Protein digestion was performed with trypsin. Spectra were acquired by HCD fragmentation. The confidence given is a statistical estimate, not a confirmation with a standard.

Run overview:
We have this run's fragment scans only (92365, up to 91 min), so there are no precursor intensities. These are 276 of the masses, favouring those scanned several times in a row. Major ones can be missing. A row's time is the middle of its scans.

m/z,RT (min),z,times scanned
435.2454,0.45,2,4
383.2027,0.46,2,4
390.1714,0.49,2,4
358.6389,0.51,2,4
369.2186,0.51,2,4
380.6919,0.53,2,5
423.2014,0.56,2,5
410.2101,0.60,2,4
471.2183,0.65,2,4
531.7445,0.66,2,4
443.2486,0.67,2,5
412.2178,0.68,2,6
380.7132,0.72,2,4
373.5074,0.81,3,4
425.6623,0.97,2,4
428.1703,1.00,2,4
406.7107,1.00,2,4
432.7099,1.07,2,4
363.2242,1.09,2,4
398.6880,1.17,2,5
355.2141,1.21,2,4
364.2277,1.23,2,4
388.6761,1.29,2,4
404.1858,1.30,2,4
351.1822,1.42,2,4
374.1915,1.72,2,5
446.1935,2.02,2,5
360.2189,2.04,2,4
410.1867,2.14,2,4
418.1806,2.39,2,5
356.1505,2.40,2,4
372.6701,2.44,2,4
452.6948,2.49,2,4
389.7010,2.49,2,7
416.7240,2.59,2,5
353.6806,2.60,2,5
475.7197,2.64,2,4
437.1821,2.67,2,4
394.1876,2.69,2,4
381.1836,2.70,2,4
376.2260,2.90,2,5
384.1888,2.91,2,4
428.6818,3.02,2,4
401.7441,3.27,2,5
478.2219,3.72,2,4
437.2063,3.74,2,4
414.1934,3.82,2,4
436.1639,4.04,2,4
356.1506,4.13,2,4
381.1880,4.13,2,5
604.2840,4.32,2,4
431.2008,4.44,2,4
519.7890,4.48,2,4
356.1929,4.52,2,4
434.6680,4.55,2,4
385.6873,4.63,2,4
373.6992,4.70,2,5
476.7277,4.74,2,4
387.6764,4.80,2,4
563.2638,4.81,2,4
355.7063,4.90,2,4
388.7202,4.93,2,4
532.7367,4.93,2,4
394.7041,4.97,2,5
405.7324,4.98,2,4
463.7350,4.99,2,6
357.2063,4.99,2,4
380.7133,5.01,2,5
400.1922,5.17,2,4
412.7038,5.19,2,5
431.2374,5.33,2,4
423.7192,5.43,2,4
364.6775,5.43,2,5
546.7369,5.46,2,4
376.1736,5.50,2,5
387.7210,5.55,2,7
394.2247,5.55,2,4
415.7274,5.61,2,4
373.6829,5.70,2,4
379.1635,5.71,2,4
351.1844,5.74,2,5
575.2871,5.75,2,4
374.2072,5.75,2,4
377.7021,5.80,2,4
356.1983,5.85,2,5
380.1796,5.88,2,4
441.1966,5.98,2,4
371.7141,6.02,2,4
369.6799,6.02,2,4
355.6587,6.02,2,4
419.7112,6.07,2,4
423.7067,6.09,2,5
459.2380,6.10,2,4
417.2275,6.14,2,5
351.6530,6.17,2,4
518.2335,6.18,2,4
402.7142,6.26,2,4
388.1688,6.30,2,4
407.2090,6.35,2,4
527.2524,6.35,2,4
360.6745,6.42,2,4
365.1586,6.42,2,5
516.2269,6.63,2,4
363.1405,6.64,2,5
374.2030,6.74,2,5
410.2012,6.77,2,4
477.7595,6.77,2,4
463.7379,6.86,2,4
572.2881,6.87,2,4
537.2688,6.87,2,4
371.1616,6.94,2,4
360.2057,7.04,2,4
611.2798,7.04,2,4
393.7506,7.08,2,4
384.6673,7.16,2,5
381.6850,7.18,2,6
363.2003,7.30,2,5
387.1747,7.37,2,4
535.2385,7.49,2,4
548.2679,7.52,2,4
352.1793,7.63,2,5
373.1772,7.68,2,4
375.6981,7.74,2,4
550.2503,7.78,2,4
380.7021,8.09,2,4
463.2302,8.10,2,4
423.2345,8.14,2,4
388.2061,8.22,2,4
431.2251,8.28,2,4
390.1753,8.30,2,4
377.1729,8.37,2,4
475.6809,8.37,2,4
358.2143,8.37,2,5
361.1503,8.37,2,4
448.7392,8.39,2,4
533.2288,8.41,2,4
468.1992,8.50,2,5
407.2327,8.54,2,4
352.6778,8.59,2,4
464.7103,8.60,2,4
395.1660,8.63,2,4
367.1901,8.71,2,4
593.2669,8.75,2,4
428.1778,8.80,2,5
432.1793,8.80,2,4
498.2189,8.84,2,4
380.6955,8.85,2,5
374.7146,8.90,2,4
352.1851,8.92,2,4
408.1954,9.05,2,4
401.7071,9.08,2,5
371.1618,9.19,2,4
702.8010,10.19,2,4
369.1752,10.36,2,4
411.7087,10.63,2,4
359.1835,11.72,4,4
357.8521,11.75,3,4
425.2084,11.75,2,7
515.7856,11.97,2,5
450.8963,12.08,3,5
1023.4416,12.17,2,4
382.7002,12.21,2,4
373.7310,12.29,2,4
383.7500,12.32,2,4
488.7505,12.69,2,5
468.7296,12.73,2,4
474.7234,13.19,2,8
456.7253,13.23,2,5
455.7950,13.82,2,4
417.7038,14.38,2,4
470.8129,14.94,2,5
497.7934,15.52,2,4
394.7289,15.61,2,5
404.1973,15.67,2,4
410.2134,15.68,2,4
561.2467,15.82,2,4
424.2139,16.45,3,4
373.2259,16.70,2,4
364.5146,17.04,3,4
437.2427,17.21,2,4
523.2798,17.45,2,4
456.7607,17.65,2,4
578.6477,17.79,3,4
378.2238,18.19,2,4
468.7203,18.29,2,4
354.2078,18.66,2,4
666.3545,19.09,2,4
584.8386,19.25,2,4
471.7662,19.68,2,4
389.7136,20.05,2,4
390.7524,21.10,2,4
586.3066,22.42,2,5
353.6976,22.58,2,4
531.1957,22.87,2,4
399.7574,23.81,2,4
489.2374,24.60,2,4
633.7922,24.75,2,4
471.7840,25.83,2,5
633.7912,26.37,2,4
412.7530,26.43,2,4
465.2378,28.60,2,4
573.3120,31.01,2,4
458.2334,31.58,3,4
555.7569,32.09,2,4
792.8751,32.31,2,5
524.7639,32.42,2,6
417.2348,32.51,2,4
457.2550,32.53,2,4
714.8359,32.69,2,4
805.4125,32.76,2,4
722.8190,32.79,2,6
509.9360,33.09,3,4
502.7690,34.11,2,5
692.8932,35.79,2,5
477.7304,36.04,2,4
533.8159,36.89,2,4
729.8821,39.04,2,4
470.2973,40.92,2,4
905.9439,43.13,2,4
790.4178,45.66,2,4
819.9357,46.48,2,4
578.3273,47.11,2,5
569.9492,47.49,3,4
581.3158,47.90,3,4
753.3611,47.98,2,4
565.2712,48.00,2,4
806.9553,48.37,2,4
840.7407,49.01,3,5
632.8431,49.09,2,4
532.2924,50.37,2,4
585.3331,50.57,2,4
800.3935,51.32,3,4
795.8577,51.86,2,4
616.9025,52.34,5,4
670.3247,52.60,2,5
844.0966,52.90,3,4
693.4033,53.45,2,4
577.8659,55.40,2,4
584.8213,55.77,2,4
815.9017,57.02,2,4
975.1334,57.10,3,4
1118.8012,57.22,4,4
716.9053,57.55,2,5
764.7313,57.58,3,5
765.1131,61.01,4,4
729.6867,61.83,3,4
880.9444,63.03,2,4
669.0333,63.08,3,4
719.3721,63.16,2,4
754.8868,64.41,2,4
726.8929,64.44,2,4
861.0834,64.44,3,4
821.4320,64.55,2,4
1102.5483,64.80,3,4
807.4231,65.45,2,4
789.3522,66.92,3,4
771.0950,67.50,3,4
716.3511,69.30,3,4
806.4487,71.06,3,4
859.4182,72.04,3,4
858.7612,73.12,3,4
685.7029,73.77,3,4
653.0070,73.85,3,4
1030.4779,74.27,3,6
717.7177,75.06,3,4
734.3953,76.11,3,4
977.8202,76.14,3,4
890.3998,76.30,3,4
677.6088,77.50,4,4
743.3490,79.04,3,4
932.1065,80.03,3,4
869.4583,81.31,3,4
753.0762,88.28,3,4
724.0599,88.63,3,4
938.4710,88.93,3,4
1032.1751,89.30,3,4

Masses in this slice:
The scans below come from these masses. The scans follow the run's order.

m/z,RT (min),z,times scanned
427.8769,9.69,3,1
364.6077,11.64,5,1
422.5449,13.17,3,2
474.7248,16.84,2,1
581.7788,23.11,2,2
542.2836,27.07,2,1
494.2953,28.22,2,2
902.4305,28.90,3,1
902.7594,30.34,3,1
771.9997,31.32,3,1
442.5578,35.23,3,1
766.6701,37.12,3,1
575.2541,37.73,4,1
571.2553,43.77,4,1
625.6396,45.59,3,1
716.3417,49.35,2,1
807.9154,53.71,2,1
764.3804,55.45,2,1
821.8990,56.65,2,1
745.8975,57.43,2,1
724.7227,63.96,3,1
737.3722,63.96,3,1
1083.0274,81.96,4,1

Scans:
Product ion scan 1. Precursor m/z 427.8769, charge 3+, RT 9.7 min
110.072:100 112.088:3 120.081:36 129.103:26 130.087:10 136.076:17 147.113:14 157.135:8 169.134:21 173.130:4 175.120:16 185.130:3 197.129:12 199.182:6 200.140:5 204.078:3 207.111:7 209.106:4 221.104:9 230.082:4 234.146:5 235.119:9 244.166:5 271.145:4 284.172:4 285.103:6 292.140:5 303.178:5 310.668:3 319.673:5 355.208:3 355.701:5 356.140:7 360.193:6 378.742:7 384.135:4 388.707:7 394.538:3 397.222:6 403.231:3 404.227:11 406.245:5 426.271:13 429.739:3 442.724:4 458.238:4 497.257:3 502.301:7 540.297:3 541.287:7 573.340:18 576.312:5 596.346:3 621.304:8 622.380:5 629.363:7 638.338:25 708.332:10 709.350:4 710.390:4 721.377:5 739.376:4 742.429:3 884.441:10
Call: HPVYM[+15.9949]PHTAGR 98%
Peaks accounted for:
| m/z | ion |
|---|---|
| 110.072 | imm. H |
| 112.088 | imm. R-NH3 |
| 136.076 | imm. Y |
| 175.120 | y(1)+ |
| 235.119 | b(2)+ |
| 271.145 | y(5)++ |
| 303.178 | y(3)+ |
| 310.668 | y(6)-H2O++ |
| 319.673 | y(6)++ |
| 360.193 | internal PVY |
| 404.227 | y(4)+ |
| 497.257 | b(4)+ |
| 541.287 | y(5)+ |
| 638.338 | y(6)+ |
| 721.377 | y(7)-CH4SO+ |
| 884.441 | y(8)-CH4SO+ |

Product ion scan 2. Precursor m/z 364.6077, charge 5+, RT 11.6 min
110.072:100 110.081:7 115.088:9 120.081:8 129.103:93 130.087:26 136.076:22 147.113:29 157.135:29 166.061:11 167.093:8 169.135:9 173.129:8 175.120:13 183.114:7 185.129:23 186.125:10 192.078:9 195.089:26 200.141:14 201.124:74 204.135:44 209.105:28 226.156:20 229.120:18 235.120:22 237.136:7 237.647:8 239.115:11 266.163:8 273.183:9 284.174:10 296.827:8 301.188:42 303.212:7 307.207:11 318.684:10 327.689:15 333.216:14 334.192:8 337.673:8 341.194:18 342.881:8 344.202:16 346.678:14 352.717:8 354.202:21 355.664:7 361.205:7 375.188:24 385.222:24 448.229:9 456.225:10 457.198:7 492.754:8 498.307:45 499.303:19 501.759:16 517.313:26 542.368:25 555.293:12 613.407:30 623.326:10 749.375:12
Call: KKPHVNIGT[-18.0106]IGHVDHGK 85% / something unlisted 15%
Peaks accounted for:
| m/z | ion |
|---|---|
| 110.072 | imm. H |
| 129.103 | b(2)++ |
| 130.087 | y(1)-NH3+ |
| 147.113 | y(1)+ |
| 186.125 | y(2)-H2O+ |
| 204.135 | y(2)+ |
| 237.647 | b(4)-NH3++ |
| 334.192 | internal PHV |
| 337.673 | y(6)-H2O++ |
| 341.194 | y(3)+ |
| 344.202 | b(6)-NH3++ |
| 346.678 | y(6)++ |
| 352.717 | b(6)++ |
| 361.205 | p-NH3^5 |
| 375.188 | y(7)++ |
| 448.229 | internal PHVN |
| 456.225 | y(4)+ |
| 492.754 | y(10)-H2O++ |
| 501.759 | y(10)++ |
| 555.293 | y(5)+ |
| 749.375 | y(7)+ |

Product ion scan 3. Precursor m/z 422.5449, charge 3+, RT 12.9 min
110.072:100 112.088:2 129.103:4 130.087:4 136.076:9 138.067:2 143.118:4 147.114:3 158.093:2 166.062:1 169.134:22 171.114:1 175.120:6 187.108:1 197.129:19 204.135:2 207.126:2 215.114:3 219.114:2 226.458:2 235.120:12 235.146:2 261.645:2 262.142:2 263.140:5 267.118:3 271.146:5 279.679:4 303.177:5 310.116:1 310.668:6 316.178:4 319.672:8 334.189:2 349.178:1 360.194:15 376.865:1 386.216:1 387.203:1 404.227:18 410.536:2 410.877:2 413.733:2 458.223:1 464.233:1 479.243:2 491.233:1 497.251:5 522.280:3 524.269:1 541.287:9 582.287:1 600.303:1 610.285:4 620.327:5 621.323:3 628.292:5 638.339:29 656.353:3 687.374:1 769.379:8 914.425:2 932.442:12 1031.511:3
Against scan 1, the neutral mass is about 16.00 Da lighter. Shared peaks include that scan's b(4)+, y(1)+, y(3)+, y(4)+, y(5)+, y(5)++, y(6)+ and y(6)++.
Call: HPVYMPHTAGR 99%
Peaks accounted for:
| m/z | ion |
|---|---|
| 110.072 | imm. H |
| 112.088 | imm. R-NH3 |
| 136.076 | imm. Y |
| 158.093 | y(1)-NH3+ |
| 169.134 | internal PV-CO |
| 175.120 | y(1)+ |
| 197.129 | internal PV |
| 207.126 | a(2)+ |
| 215.114 | y(2)-NH3+ |
| 235.120 | b(2)+ |
| 235.146 | internal VY-CO |
| 262.142 | y(5)-H2O++ |
| 263.140 | internal VY |
| 271.146 | y(5)++ |
| 303.177 | y(3)+ |
| 310.668 | y(6)-H2O++ |
| 316.178 | b(3)-H2O+ |
| 319.672 | y(6)++ |
| 334.189 | b(3)+ |
| 360.194 | internal PVY |
| 386.216 | y(4)-H2O+ |
| 387.203 | y(4)-NH3+ |
| 404.227 | y(4)+ |
| 479.243 | b(4)-H2O+ |
| 491.233 | internal PVYM |
| 497.251 | b(4)+ |
| 541.287 | y(5)+ |
| 610.285 | b(5)-H2O+ |
| 620.327 | y(6)-H2O+ |
| 628.292 | b(5)+ |
| 638.339 | y(6)+ |
| 769.379 | y(7)+ |
| 914.425 | y(8)-H2O+ |
| 932.442 | y(8)+ |
| 1031.511 | y(9)+ |

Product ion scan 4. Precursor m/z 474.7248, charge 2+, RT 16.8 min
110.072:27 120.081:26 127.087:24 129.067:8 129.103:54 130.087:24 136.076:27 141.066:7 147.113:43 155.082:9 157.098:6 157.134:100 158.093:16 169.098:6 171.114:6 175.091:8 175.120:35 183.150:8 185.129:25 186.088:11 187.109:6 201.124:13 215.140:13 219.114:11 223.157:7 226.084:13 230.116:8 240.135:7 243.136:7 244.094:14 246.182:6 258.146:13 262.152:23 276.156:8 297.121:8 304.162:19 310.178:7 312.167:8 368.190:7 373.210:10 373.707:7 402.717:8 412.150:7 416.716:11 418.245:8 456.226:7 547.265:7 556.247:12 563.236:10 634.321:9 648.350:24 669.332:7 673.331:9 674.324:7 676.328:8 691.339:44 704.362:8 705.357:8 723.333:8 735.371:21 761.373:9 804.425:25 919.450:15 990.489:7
Call: no confident match

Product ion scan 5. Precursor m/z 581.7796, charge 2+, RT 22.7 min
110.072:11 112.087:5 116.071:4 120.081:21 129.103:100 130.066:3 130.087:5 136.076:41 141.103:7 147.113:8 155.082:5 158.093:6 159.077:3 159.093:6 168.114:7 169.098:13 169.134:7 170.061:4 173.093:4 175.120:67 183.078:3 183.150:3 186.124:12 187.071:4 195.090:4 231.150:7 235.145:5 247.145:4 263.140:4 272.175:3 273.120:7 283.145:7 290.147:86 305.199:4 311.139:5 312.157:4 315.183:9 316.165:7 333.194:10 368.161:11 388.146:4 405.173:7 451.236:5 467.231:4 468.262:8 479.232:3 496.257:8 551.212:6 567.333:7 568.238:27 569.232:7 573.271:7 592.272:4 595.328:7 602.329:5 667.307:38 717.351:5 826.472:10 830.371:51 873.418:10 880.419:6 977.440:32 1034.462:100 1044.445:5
Call: KGFYVYDDR 99%
Peaks accounted for:
| m/z | ion |
|---|---|
| 112.087 | imm. R-NH3 |
| 120.081 | imm. F |
| 136.076 | imm. Y |
| 158.093 | y(1)-NH3+ |
| 168.114 | b(2)-H2O+ |
| 169.098 | b(2)-NH3+ |
| 175.120 | y(1)+ |
| 186.124 | b(2)+ |
| 235.145 | internal YV-CO |
| 263.140 | internal YV |
| 273.120 | y(2)-NH3+ |
| 283.145 | internal FY-CO |
| 290.147 | y(2)+ |
| 305.199 | a(3)+ |
| 311.139 | internal FY |
| 315.183 | b(3)-H2O+ |
| 316.165 | b(3)-NH3+ |
| 333.194 | b(3)+ |
| 368.161 | internal GFY |
| 388.146 | y(3)-NH3+ |
| 405.173 | y(3)+ |
| 467.231 | internal GFYV |
| 468.262 | a(4)+ |
| 479.232 | b(4)-NH3+ |
| 496.257 | b(4)+ |
| 551.212 | y(4)-NH3+ |
| 567.333 | a(5)+ |
| 568.238 | y(4)+ |
| 573.271 | p-NH3++ |
| 595.328 | b(5)+ |
| 667.307 | y(5)+ |
| 830.371 | y(6)+ |
| 873.418 | b(7)+ |
| 977.440 | y(7)+ |
| 1034.462 | y(8)+ |

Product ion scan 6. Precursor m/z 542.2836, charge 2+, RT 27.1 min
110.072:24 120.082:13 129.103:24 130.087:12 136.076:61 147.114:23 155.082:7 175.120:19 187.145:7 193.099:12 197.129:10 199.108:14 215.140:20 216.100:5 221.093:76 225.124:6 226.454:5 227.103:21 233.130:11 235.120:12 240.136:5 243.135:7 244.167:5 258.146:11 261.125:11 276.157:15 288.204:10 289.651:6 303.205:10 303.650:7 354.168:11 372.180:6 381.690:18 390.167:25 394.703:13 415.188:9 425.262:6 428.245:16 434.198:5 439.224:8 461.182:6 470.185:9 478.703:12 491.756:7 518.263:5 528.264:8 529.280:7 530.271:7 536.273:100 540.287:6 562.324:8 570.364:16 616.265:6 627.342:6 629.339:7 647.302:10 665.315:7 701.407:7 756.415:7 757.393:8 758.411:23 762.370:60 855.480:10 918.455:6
Call: GGGGPGMGPIGVK 90%
Peaks accounted for:
| m/z | ion |
|---|---|
| 129.103 | y(1)-H2O+ |
| 130.087 | y(1)-NH3+ |
| 147.114 | y(1)+ |
| 303.205 | y(3)+ |
| 428.245 | y(9)++ |
| 570.364 | y(6)+ |
| 701.407 | y(7)+ |
| 855.480 | y(9)+ |

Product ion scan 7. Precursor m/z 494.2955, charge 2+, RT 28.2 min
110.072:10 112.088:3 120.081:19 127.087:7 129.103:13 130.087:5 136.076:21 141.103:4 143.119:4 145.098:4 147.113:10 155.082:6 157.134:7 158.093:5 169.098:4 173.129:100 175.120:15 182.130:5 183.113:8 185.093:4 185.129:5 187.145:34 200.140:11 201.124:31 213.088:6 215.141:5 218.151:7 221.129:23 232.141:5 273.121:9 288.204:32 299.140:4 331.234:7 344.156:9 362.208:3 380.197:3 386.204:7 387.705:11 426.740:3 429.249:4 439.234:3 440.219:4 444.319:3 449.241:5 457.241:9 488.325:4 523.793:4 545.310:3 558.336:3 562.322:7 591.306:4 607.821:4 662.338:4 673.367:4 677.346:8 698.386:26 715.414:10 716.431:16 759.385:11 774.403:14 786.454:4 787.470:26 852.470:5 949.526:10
Call: SLASNALIAK 99%
Peaks accounted for:
| m/z | ion |
|---|---|
| 129.103 | y(1)-H2O+ |
| 130.087 | y(1)-NH3+ |
| 147.113 | y(1)+ |
| 173.129 | a(2)+ |
| 183.113 | b(2)-H2O+ |
| 200.140 | y(2)-H2O+ |
| 201.124 | b(2)+ |
| 218.151 | y(2)+ |
| 273.121 | internal ASN |
| 331.234 | y(3)+ |
| 344.156 | internal ASNA |
| 386.204 | internal LASN |
| 444.319 | y(4)+ |
| 716.431 | y(7)+ |
| 787.470 | y(8)+ |

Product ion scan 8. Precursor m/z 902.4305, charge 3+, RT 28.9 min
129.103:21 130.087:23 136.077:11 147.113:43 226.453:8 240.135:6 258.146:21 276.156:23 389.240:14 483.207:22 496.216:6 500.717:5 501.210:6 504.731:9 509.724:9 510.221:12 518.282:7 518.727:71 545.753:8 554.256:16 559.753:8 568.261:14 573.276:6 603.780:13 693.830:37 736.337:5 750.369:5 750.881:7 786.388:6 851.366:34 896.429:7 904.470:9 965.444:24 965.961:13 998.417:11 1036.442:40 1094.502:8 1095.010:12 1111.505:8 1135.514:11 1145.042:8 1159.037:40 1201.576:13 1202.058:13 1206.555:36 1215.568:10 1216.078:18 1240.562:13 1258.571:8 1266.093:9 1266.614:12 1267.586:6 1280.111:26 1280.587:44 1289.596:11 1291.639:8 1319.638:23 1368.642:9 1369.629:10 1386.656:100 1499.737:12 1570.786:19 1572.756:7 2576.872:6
Call: GRGGSTGYDNAVALPAGGRGDEEELEK 99%
Peaks accounted for:
| m/z | ion |
|---|---|
| 129.103 | y(1)-H2O+ |
| 130.087 | y(1)-NH3+ |
| 136.077 | imm. Y |
| 147.113 | y(1)+ |
| 258.146 | y(2)-H2O+ |
| 276.156 | y(2)+ |
| 389.240 | y(3)+ |
| 483.207 | b(10)++ |
| 509.724 | b(11)-H2O++ |
| 518.282 | y(4)+ |
| 518.727 | b(11)++ |
| 559.753 | b(12)-NH3++ |
| 568.261 | b(12)++ |
| 573.276 | b(7)+ |
| 603.780 | b(13)++ |
| 693.830 | y(13)++ |
| 736.337 | b(8)+ |
| 750.369 | y(14)++ |
| 851.366 | b(9)+ |
| 896.429 | p-H2O+++ |
| 1036.442 | b(11)+ |
| 1094.502 | b(23)++ |
| 1095.010 | b(23)++ iso1 |
| 1135.514 | b(12)+ |
| 1159.037 | b(24)++ |
| 1206.555 | b(13)+ |
| 1215.568 | b(25)++ |
| 1216.078 | b(25)++ iso1 |
| 1289.596 | y(12)+ |
| 1291.639 | a(14)+ |
| 1319.638 | b(14)+ |
| 1368.642 | y(13)-H2O+ |
| 1369.629 | y(13)-NH3+ |
| 1386.656 | y(13)+ |
| 1499.737 | y(14)+ |
| 1570.786 | y(15)+ |

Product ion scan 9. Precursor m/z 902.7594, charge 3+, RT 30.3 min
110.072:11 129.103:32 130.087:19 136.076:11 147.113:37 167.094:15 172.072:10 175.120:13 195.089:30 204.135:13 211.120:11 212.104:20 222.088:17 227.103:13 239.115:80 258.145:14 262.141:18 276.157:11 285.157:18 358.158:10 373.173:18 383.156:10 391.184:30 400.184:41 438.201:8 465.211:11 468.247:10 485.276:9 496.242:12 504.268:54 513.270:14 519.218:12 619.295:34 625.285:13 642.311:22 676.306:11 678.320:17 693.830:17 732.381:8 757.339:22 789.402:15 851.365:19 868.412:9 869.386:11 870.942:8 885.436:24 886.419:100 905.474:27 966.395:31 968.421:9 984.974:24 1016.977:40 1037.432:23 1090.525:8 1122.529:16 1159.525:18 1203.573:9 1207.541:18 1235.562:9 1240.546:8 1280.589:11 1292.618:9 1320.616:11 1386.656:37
Against scan 8, the neutral mass is about 0.99 Da heavier. Shared peaks include scan 8's b(9)+, y(1)+, y(2)+, y(13)+ and y(13)++. Moved by the same mass, divided by the ion's charge: scan 8's b(11)+ to 1037.432, b(11)++ to 519.218, b(13)+ to 1207.541, b(14)+ to 1320.616, b(24)++ to 1159.525.
Call: GRGGSTGYDN[+0.9840]AVALPAGGRGDEEELEK 90%
Peaks accounted for:
| m/z | ion |
|---|---|
| 129.103 | y(1)-H2O+ |
| 130.087 | y(1)-NH3+ |
| 136.076 | imm. Y |
| 147.113 | y(1)+ |
| 258.145 | y(2)-H2O+ |
| 276.157 | y(2)+ |
| 519.218 | b(11)++ |
| 693.830 | y(13)++ |
| 851.365 | b(9)+ |
| 870.942 | y(17)++ |
| 966.395 | b(10)+ |
| 1037.432 | b(11)+ |
| 1159.525 | b(24)++ |
| 1207.541 | b(13)+ |
| 1280.589 | b(26)++ |
| 1320.616 | b(14)+ |
| 1386.656 | y(13)+ |

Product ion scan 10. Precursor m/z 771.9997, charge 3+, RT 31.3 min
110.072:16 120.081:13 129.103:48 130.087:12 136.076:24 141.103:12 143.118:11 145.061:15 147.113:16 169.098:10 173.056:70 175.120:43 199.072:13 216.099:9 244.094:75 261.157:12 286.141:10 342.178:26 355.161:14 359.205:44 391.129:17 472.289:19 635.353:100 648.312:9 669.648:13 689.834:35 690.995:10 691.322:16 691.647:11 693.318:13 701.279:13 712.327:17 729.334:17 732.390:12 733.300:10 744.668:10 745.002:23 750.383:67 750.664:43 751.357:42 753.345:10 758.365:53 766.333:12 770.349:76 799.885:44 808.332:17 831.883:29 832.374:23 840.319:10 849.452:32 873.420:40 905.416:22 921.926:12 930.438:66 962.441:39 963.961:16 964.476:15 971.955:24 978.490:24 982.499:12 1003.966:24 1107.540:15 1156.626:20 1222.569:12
Call: DGAM[+15.9949]NFM[+15.9949]HRDEEVDYLPSR 99%
Peaks accounted for:
| m/z | ion |
|---|---|
| 110.072 | imm. H |
| 120.081 | imm. F |
| 136.076 | imm. Y |
| 145.061 | a(2)+ |
| 173.056 | b(2)+ |
| 175.120 | y(1)+ |
| 216.099 | a(3)+ |
| 244.094 | b(3)+ |
| 342.178 | y(3)-NH3+ |
| 359.205 | y(3)+ |
| 391.129 | b(4)+ |
| 472.289 | y(4)+ |
| 635.353 | y(5)+ |
| 689.834 | y(11)++ |
| 750.383 | y(6)+ |
| 758.365 | y(12)++ |
| 766.333 | p-NH3+++ |
| 799.885 | y(13)-CH4SO++ |
| 831.883 | y(13)++ |
| 849.452 | y(7)+ |
| 873.420 | y(14)-CH4SO++ |
| 905.416 | y(14)++ |
| 930.438 | y(15)-CH4SO++ |
| 962.441 | y(15)++ |
| 978.490 | y(8)+ |
| 1107.540 | y(9)+ |
| 1222.569 | y(10)+ |

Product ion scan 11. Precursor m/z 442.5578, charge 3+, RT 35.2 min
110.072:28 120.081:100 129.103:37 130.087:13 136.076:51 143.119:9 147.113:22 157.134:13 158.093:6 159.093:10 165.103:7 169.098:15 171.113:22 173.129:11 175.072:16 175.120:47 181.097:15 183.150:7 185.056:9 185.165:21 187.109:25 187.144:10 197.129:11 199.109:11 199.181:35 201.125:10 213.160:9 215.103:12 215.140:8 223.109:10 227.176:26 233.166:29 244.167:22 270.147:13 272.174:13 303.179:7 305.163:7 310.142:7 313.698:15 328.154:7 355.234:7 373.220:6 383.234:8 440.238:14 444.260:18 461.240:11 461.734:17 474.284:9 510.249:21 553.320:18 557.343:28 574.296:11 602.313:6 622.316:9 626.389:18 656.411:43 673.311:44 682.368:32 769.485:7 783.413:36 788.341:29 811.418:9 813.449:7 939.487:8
Call: DSAIQEAHLWR 99%
Peaks accounted for:
| m/z | ion |
|---|---|
| 110.072 | imm. H |
| 158.093 | y(1)-NH3+ |
| 159.093 | imm. W |
| 175.072 | a(2)+ |
| 175.120 | y(1)+ |
| 185.056 | b(2)-H2O+ |
| 461.240 | y(7)-H2O++ |
| 461.734 | y(7)-NH3++ |
| 474.284 | y(3)+ |
| 682.368 | y(5)+ |
| 811.418 | y(6)+ |
| 939.487 | y(7)+ |

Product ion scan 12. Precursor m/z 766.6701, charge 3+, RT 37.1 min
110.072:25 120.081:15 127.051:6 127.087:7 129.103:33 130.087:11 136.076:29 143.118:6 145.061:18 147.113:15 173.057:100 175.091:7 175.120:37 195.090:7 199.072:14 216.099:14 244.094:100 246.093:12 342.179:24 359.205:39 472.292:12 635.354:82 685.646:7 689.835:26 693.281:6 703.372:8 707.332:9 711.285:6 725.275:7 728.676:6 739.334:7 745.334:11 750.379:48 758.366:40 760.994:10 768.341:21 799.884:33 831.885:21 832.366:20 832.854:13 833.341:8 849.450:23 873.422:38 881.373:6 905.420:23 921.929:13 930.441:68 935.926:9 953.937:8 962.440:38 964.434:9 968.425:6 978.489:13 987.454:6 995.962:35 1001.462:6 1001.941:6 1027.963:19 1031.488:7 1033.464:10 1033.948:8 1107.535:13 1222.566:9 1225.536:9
Against scan 10, this peptide measures about 15.99 Da lighter. Recurring here: scan 10's y(8)+, y(9)+, y(10)+, y(11)++, y(12)++, y(13)++, y(14)++ and y(15)++.
Call: DGAMNFM[+15.9949]HRDEEVDYLPSR 99%
Peaks accounted for:
| m/z | ion |
|---|---|
| 110.072 | imm. H |
| 120.081 | imm. F |
| 136.076 | imm. Y |
| 145.061 | a(2)+ |
| 173.057 | b(2)+ |
| 175.120 | y(1)+ |
| 216.099 | a(3)+ |
| 244.094 | b(3)+ |
| 246.093 | internal MN |
| 342.179 | y(3)-NH3+ |
| 359.205 | y(3)+ |
| 472.292 | y(4)+ |
| 635.354 | y(5)+ |
| 685.646 | y(16)+++ |
| 689.835 | y(11)++ |
| 745.334 | p-CH4SO+++ |
| 750.379 | y(6)+ |
| 758.366 | y(12)++ |
| 760.994 | p-NH3+++ |
| 799.884 | y(13)-CH4SO++ |
| 831.885 | y(13)++ |
| 849.450 | y(7)+ |
| 873.422 | y(14)-CH4SO++ |
| 905.420 | y(14)++ |
| 930.441 | y(15)-CH4SO++ |
| 962.440 | y(15)++ |
| 978.489 | y(8)+ |
| 995.962 | y(16)-CH4SO++ |
| 1027.963 | y(16)++ |
| 1107.535 | y(9)+ |
| 1222.566 | y(10)+ |

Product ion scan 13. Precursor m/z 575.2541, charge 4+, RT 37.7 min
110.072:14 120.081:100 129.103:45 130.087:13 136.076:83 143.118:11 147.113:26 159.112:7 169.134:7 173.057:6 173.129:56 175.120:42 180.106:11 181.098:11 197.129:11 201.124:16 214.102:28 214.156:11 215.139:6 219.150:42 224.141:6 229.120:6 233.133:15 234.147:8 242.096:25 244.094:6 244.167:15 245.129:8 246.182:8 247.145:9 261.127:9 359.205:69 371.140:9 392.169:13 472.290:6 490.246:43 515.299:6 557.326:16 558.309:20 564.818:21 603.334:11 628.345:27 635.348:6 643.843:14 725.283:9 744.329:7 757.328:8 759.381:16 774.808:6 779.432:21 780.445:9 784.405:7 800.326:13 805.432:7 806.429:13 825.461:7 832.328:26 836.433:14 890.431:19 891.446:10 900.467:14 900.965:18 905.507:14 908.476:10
Call: DGAMNFM[+15.9949]HRDEEVDYLPSR 45% / DGAM[+15.9949]NFMHRDEEVDYLPSR 45%
The peaks do not settle the modification site.
Peaks accounted for, assuming the first:
| m/z | ion |
|---|---|
| 110.072 | imm. H |
| 120.081 | imm. F |
| 136.076 | imm. Y |
| 173.057 | b(2)+ |
| 175.120 | y(1)+ |
| 180.106 | y(3)++ |
| 244.094 | b(3)+ |
| 245.129 | y(2)-NH3+ |
| 359.205 | y(3)+ |
| 472.290 | y(4)+ |
| 635.348 | y(5)+ |
| 725.283 | b(12)++ |
| 832.328 | b(14)++ |

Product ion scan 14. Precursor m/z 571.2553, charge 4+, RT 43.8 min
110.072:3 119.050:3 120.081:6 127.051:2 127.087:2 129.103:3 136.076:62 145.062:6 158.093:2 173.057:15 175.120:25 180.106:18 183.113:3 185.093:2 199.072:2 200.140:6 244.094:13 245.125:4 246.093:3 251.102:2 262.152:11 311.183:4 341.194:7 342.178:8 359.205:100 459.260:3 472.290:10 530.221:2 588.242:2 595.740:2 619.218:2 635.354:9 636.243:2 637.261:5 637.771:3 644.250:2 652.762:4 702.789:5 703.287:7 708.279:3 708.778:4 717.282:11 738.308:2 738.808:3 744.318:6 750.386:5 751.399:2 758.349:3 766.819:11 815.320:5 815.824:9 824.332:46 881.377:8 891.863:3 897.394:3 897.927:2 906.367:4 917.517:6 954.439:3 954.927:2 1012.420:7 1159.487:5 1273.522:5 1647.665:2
Compared with scan 12, the neutral mass is about 16.00 Da lighter. Recurring here: that scan's b(2)+, b(3)+, y(1)+, y(3)+, y(4)+, y(5)+ and y(6)+. Shifted by that mass, divided by the ion's charge: scan 12's y(15)++ to 954.439.
Call: DGAMNFMHRDEEVDYLPSR 99%
Peaks accounted for:
| m/z | ion |
|---|---|
| 110.072 | imm. H |
| 120.081 | imm. F |
| 136.076 | imm. Y |
| 145.062 | a(2)+ |
| 158.093 | y(1)-NH3+ |
| 173.057 | b(2)+ |
| 175.120 | y(1)+ |
| 180.106 | y(3)++ |
| 185.093 | internal PS |
| 244.094 | b(3)+ |
| 245.125 | y(2)-NH3+ |
| 246.093 | internal MN |
| 262.152 | y(2)+ |
| 341.194 | y(3)-H2O+ |
| 342.178 | y(3)-NH3+ |
| 359.205 | y(3)+ |
| 472.290 | y(4)+ |
| 530.221 | internal NFMH |
| 588.242 | b(10)++ |
| 619.218 | b(6)-NH3+ |
| 635.354 | y(5)+ |
| 636.243 | b(6)+ |
| 644.250 | b(11)-NH3++ |
| 652.762 | b(11)++ |
| 708.279 | b(12)-H2O++ |
| 708.778 | b(12)-NH3++ |
| 717.282 | b(12)++ |
| 750.386 | y(6)+ |
| 766.819 | b(13)++ |
| 815.320 | b(14)-H2O++ |
| 815.824 | b(14)-NH3++ |
| 824.332 | b(14)++ |
| 954.439 | y(15)++ |
| 1647.665 | b(14)+ |

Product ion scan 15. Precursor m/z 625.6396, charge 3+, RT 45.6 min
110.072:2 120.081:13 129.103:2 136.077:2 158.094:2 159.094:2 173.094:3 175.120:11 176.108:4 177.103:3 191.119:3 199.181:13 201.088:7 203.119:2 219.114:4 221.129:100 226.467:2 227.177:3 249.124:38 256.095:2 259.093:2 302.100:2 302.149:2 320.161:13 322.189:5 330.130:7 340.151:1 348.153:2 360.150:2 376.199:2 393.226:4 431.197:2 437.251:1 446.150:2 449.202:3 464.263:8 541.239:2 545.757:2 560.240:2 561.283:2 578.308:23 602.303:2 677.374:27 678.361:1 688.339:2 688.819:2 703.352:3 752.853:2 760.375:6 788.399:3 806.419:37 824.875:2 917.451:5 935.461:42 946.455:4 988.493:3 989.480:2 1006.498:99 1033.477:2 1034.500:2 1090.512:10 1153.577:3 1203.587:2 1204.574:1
Call: LLGSEGDIGSWGHEYVR 90%
Peaks accounted for:
| m/z | ion |
|---|---|
| 110.072 | imm. H |
| 136.077 | imm. Y |
| 158.094 | y(1)-NH3+ |
| 159.094 | imm. W |
| 175.120 | y(1)+ |
| 199.181 | a(2)+ |
| 227.177 | b(2)+ |
| 437.251 | y(3)+ |
| 545.757 | y(9)++ |
| 602.303 | y(10)++ |
| 703.352 | y(5)+ |
| 752.853 | y(13)++ |
| 760.375 | y(6)+ |
| 824.875 | y(15)++ |
| 946.455 | y(7)+ |
| 1033.477 | y(8)+ |
| 1090.512 | y(9)+ |
| 1203.587 | y(10)+ |

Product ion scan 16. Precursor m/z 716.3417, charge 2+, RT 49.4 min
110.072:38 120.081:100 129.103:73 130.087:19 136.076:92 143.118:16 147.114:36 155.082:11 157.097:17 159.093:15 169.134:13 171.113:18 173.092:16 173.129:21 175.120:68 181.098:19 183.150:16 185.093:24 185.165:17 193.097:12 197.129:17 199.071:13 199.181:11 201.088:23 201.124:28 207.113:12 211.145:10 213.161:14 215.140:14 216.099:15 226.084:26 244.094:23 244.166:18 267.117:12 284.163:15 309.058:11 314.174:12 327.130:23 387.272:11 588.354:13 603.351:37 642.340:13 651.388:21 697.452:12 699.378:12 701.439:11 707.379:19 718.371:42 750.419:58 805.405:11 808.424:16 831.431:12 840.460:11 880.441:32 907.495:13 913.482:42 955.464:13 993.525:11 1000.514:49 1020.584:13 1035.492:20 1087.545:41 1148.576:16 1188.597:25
Call: ENTSSYFSELVR 99%
Peaks accounted for:
| m/z | ion |
|---|---|
| 120.081 | imm. F |
| 136.076 | imm. Y |
| 175.120 | y(1)+ |
| 185.165 | internal LV-CO |
| 213.161 | internal LV |
| 216.099 | a(2)+ |
| 226.084 | b(2)-H2O+ |
| 244.094 | b(2)+ |
| 327.130 | b(3)-H2O+ |
| 387.272 | y(3)+ |
| 603.351 | y(5)+ |
| 750.419 | y(6)+ |
| 913.482 | y(7)+ |
| 1000.514 | y(8)+ |
| 1087.545 | y(9)+ |
| 1188.597 | y(10)+ |
Probably co-isolated: SPVITEYPWSPR/2 at m/z 716.37, with b(2)+ 185.093, b(3)+ 284.163, y(5)+ 642.340, y(6)+ 805.405, y(8)+ 1035.492, y(9)+ 1148.576

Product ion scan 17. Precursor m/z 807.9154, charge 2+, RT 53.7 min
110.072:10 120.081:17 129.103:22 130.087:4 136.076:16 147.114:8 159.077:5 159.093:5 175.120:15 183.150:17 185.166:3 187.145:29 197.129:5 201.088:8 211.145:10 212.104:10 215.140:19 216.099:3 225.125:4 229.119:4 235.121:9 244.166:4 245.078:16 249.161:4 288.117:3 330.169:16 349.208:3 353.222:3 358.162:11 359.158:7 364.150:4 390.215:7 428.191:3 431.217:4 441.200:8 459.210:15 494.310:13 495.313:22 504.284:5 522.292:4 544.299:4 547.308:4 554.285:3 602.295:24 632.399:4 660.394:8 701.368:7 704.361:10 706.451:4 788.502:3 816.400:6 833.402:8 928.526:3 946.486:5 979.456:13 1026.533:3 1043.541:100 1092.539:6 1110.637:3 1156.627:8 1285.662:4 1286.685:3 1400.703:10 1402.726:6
Call: TLDELPLEAETVER 95%
Peaks accounted for:
| m/z | ion |
|---|---|
| 175.120 | y(1)+ |
| 183.150 | internal LP-CO |
| 187.145 | a(2)+ |
| 197.129 | b(2)-H2O+ |
| 201.088 | internal EA |
| 211.145 | internal LP |
| 215.140 | b(2)+ |
| 229.119 | internal LD |
| 245.078 | internal DE |
| 330.169 | b(3)+ |
| 358.162 | internal LDE |
| 431.217 | a(4)+ |
| 441.200 | b(4)-H2O+ |
| 459.210 | b(4)+ |
| 504.284 | y(4)+ |
| 554.285 | b(5)-H2O+ |
| 704.361 | y(6)+ |
| 833.402 | y(7)+ |
| 946.486 | y(8)+ |
| 1043.541 | y(9)+ |
| 1156.627 | y(10)+ |
| 1285.662 | y(11)+ |
| 1400.703 | y(12)+ |

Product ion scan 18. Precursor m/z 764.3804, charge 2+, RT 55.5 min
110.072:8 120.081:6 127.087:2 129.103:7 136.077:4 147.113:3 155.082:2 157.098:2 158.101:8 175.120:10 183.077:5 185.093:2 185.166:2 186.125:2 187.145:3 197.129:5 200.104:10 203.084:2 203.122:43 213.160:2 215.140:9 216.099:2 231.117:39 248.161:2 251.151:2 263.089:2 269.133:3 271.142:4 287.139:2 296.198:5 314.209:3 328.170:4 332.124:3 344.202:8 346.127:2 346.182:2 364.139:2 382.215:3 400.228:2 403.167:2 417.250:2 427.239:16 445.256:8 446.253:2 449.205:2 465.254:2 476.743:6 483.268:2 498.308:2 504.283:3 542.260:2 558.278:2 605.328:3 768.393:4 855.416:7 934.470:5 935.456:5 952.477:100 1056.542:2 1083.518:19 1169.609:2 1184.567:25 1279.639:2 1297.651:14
Call: MVLTMPSYTSLER 99%
Peaks accounted for:
| m/z | ion |
|---|---|
| 136.077 | imm. Y |
| 157.098 | internal PS-CO |
| 175.120 | y(1)+ |
| 185.093 | internal PS |
| 185.166 | internal VL-CO |
| 187.145 | internal LT-CO |
| 197.129 | internal LT-H2O |
| 203.122 | a(2)+ |
| 213.160 | internal VL |
| 215.140 | internal LT |
| 231.117 | b(2)+ |
| 287.139 | y(2)-NH3+ |
| 296.198 | internal VLT-H2O |
| 314.209 | internal VLT |
| 328.170 | internal LTM-H2O |
| 344.202 | b(3)+ |
| 346.182 | internal LTM |
| 417.250 | y(3)+ |
| 427.239 | b(4)-H2O+ |
| 449.205 | internal PSYT |
| 476.743 | y(8)++ |
| 504.283 | y(4)+ |
| 542.260 | y(9)++ |
| 558.278 | b(5)-H2O+ |
| 605.328 | y(5)+ |
| 768.393 | y(6)+ |
| 934.470 | y(8)-H2O+ |
| 935.456 | y(8)-NH3+ |
| 952.477 | y(8)+ |
| 1083.518 | y(9)+ |
| 1184.567 | y(10)+ |
| 1279.639 | y(11)-H2O+ |
| 1297.651 | y(11)+ |

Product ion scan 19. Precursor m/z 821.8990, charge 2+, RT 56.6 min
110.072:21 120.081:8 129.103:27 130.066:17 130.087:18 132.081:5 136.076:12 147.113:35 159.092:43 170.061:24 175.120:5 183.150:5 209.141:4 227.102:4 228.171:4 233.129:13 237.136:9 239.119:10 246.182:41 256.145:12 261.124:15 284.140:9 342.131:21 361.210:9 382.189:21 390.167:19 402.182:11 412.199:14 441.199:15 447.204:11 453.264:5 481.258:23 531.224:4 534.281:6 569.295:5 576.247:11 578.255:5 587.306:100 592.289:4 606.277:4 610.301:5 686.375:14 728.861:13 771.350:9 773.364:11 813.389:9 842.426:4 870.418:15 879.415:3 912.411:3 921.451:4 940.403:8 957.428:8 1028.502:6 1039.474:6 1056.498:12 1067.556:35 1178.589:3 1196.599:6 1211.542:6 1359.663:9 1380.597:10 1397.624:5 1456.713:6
Call: WPYEPFHVPEDVK 99%
Peaks accounted for:
| m/z | ion |
|---|---|
| 110.072 | imm. H |
| 120.081 | imm. F |
| 129.103 | y(1)-H2O+ |
| 130.087 | y(1)-NH3+ |
| 136.076 | imm. Y |
| 147.113 | y(1)+ |
| 159.092 | imm. W |
| 209.141 | internal HV-CO |
| 227.102 | internal EP |
| 228.171 | y(2)-H2O+ |
| 233.129 | internal PY-CO |
| 237.136 | internal HV |
| 246.182 | y(2)+ |
| 256.145 | a(2)+ |
| 261.124 | internal PY |
| 284.140 | b(2)+ |
| 342.131 | internal PED |
| 361.210 | y(3)+ |
| 382.189 | internal PFH |
| 390.167 | internal PYE |
| 441.199 | internal VPED |
| 447.204 | b(3)+ |
| 481.258 | internal PFHV |
| 534.281 | y(9)++ |
| 569.295 | y(5)-H2O+ |
| 576.247 | b(4)+ |
| 587.306 | y(5)+ |
| 686.375 | y(6)+ |
| 728.861 | y(12)++ |
| 771.350 | internal PYEPFH |
| 813.389 | p-NH3++ |
| 957.428 | b(7)+ |
| 1028.502 | a(8)+ |
| 1056.498 | b(8)+ |
| 1067.556 | y(9)+ |
| 1178.589 | y(10)-H2O+ |
| 1196.599 | y(10)+ |
| 1359.663 | y(11)+ |
| 1397.624 | b(11)+ |
| 1456.713 | y(12)+ |

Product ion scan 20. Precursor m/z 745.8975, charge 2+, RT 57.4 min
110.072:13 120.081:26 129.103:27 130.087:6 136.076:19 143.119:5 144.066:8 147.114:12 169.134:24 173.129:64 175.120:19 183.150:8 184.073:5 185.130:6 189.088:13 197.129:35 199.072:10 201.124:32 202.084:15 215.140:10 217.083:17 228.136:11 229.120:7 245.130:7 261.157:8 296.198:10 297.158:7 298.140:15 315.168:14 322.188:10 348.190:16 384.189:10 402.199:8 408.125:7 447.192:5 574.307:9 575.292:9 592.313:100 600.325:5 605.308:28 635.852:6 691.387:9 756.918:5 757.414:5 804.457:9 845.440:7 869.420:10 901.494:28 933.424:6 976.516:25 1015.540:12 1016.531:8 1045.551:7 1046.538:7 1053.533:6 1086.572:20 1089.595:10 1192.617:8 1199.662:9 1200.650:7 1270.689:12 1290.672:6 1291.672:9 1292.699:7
Call: TVNSLGDLVPFSNK 99%
Peaks accounted for:
| m/z | ion |
|---|---|
| 120.081 | imm. F |
| 129.103 | y(1)-H2O+ |
| 130.087 | y(1)-NH3+ |
| 147.114 | y(1)+ |
| 169.134 | internal VP-CO |
| 173.129 | a(2)+ |
| 184.073 | internal NS-H2O |
| 197.129 | internal VP |
| 201.124 | b(2)+ |
| 202.084 | internal NS |
| 229.120 | internal DL |
| 245.130 | internal PF |
| 261.157 | y(2)+ |
| 297.158 | b(3)-H2O+ |
| 298.140 | b(3)-NH3+ |
| 315.168 | b(3)+ |
| 348.190 | y(3)+ |
| 384.189 | b(4)-H2O+ |
| 402.199 | b(4)+ |
| 574.307 | y(5)-H2O+ |
| 575.292 | y(5)-NH3+ |
| 592.313 | y(5)+ |
| 691.387 | y(6)+ |
| 804.457 | y(7)+ |
| 901.494 | y(8)-H2O+ |
| 976.516 | y(9)+ |
| 1089.595 | y(10)+ |
| 1290.672 | y(12)+ |
| 1291.672 | y(12)+ iso1 |

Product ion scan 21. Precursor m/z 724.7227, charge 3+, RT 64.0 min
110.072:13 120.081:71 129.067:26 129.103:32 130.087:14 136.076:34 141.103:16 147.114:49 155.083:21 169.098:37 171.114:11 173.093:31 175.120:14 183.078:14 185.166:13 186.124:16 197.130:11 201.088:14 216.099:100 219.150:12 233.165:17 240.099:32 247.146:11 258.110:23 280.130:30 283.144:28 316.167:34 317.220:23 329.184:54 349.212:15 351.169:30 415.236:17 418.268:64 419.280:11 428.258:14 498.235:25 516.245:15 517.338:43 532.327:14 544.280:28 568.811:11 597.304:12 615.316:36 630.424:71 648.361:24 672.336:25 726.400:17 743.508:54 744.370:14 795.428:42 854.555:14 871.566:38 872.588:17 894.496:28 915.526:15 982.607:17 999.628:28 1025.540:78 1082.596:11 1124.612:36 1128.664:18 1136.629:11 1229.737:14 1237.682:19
Call: EAPAFVEQATEQQILVTGIK 99%
Peaks accounted for:
| m/z | ion |
|---|---|
| 120.081 | imm. F |
| 129.103 | y(1)-H2O+ |
| 130.087 | y(1)-NH3+ |
| 141.103 | internal AP-CO |
| 147.114 | y(1)+ |
| 169.098 | internal AP |
| 171.114 | internal GI |
| 173.093 | a(2)+ |
| 183.078 | b(2)-H2O+ |
| 201.088 | b(2)+ |
| 219.150 | internal FV-CO |
| 240.099 | internal EQ-H2O |
| 247.146 | internal FV |
| 258.110 | internal EQ |
| 280.130 | b(3)-H2O+ |
| 316.167 | internal PAF |
| 317.220 | y(3)+ |
| 351.169 | b(4)-H2O+ |
| 415.236 | internal PAFV |
| 418.268 | y(4)+ |
| 498.235 | b(5)-H2O+ |
| 516.245 | b(5)+ |
| 517.338 | y(5)+ |
| 544.280 | internal PAFVE |
| 597.304 | b(6)-H2O+ |
| 615.316 | b(6)+ |
| 630.424 | y(6)+ |
| 672.336 | internal PAFVEQ |
| 743.508 | y(7)+ |
| 744.370 | b(7)+ |
| 871.566 | y(8)+ |
| 982.607 | y(9)-NH3+ |
| 999.628 | y(9)+ |
| 1128.664 | y(10)+ |
| 1229.737 | y(11)+ |

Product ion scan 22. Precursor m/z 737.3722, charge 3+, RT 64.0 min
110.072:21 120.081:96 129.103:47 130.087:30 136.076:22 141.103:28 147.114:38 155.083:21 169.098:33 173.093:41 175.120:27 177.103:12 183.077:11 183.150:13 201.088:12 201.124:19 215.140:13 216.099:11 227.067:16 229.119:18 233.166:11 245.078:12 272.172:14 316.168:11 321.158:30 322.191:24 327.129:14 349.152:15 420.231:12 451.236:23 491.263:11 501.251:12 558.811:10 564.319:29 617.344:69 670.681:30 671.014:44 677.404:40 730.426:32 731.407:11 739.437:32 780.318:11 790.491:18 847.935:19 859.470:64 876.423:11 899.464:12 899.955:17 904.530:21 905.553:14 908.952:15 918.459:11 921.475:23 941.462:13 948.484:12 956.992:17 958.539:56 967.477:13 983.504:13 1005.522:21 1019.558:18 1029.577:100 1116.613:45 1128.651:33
Call: EAPAFVEQATEQQILVTGIK plus a calcium ion in place of two protons (+37.947 Da), site not determined 40% / something unlisted 60%
Peaks accounted for:
| m/z | ion |
|---|---|
| 120.081 | imm. F |
| 129.103 | y(1)-H2O+ |
| 130.087 | y(1)-NH3+ |
| 147.114 | y(1)+ |
| 173.093 | a(2)+ |
| 183.077 | b(2)-H2O+ |
| 201.088 | b(2)+ |
| 201.124 | y(4)-NH3++ |
| 316.168 | internal PAF |
| 670.681 | y(18)+++ |
| 671.014 | y(18)+++ iso1 |
| 847.935 | y(15)++ |
| 921.475 | y(16)++ |
| 948.484 | y(17)-NH3++ |
| 956.992 | y(17)++ |
| 1005.522 | y(18)++ |

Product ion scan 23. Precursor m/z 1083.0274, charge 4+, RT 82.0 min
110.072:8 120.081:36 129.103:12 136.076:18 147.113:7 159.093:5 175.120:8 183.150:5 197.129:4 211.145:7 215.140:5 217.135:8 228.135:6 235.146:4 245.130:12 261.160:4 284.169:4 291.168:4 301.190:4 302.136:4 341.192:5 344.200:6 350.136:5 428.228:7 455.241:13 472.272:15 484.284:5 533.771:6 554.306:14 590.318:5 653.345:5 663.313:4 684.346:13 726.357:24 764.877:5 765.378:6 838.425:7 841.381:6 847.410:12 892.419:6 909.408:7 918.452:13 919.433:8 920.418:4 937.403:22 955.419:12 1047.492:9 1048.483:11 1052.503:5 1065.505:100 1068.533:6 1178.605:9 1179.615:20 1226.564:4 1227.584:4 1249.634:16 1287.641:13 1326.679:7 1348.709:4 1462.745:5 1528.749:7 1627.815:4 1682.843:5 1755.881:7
Call: VYGPHVGQVELFSDVQPFVQSAFDGYNVAIFAYGQAHSGK 99%
Peaks accounted for:
| m/z | ion |
|---|---|
| 110.072 | imm. H |
| 120.081 | imm. F |
| 129.103 | y(1)-H2O+ |
| 136.076 | imm. Y |
| 147.113 | y(1)+ |
| 228.135 | internal QV |
| 235.146 | a(2)+ |
| 245.130 | b(2)-H2O+ |
| 261.160 | internal LF |
| 291.168 | y(3)+ |
| 302.136 | internal SDV |
| 344.200 | internal PFV |
| 350.136 | internal FSD |
| 428.228 | y(4)+ |
| 533.771 | b(10)++ |
| 590.318 | b(11)++ |
| 653.345 | b(6)+ |
| 684.346 | y(7)+ |
| 764.877 | b(14)++ |
| 765.378 | b(14)++ iso1 |
| 838.425 | b(8)+ |
| 847.410 | y(8)+ |
| 918.452 | y(9)+ |
| 1047.492 | y(10)-H2O+ |
| 1048.483 | y(10)-NH3+ |
| 1065.505 | y(10)+ |
| 1178.605 | y(11)+ |
| 1179.615 | b(11)+ |
| 1249.634 | y(12)+ |
| 1287.641 | y(24)++ |
| 1326.679 | b(12)+ |
| 1348.709 | y(13)+ |
| 1462.745 | y(14)+ |
| 1528.749 | b(14)+ |
| 1627.815 | b(15)+ |
| 1682.843 | y(16)+ |
| 1755.881 | b(16)+ |

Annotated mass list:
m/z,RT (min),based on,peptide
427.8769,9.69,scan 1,HPVYM[+15.9949]PHTAGR
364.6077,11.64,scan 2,KKPHVNIGT[-18.0106]IGHVDHGK
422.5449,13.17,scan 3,HPVYMPHTAGR
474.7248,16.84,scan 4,unknown
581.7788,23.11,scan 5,KGFYVYDDR
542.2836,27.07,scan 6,GGGGPGMGPIGVK
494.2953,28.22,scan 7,SLASNALIAK
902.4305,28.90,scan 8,GRGGSTGYDNAVALPAGGRGDEEELEK
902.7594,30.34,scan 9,GRGGSTGYDN[+0.9840]AVALPAGGRGDEEELEK
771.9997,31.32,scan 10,DGAM[+15.9949]NFM[+15.9949]HRDEEVDYLPSR
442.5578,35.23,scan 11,DSAIQEAHLWR
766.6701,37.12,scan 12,DGAMNFM[+15.9949]HRDEEVDYLPSR
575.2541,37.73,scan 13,DGAMNFM[+15.9949]HRDEEVDYLPSR (site uncertain)
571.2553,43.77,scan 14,DGAMNFMHRDEEVDYLPSR
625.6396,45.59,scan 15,LLGSEGDIGSWGHEYVR
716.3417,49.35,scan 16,ENTSSYFSELVR
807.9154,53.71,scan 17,TLDELPLEAETVER
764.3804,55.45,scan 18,MVLTMPSYTSLER
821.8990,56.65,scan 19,WPYEPFHVPEDVK
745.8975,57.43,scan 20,TVNSLGDLVPFSNK
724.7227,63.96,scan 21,EAPAFVEQATEQQILVTGIK
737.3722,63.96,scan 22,"EAPAFVEQATEQQILVTGIK plus a calcium ion in place of two protons (+37.947 Da), site not determined (only a guess)"
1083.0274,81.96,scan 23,VYGPHVGQVELFSDVQPFVQSAFDGYNVAIFAYGQAHSGK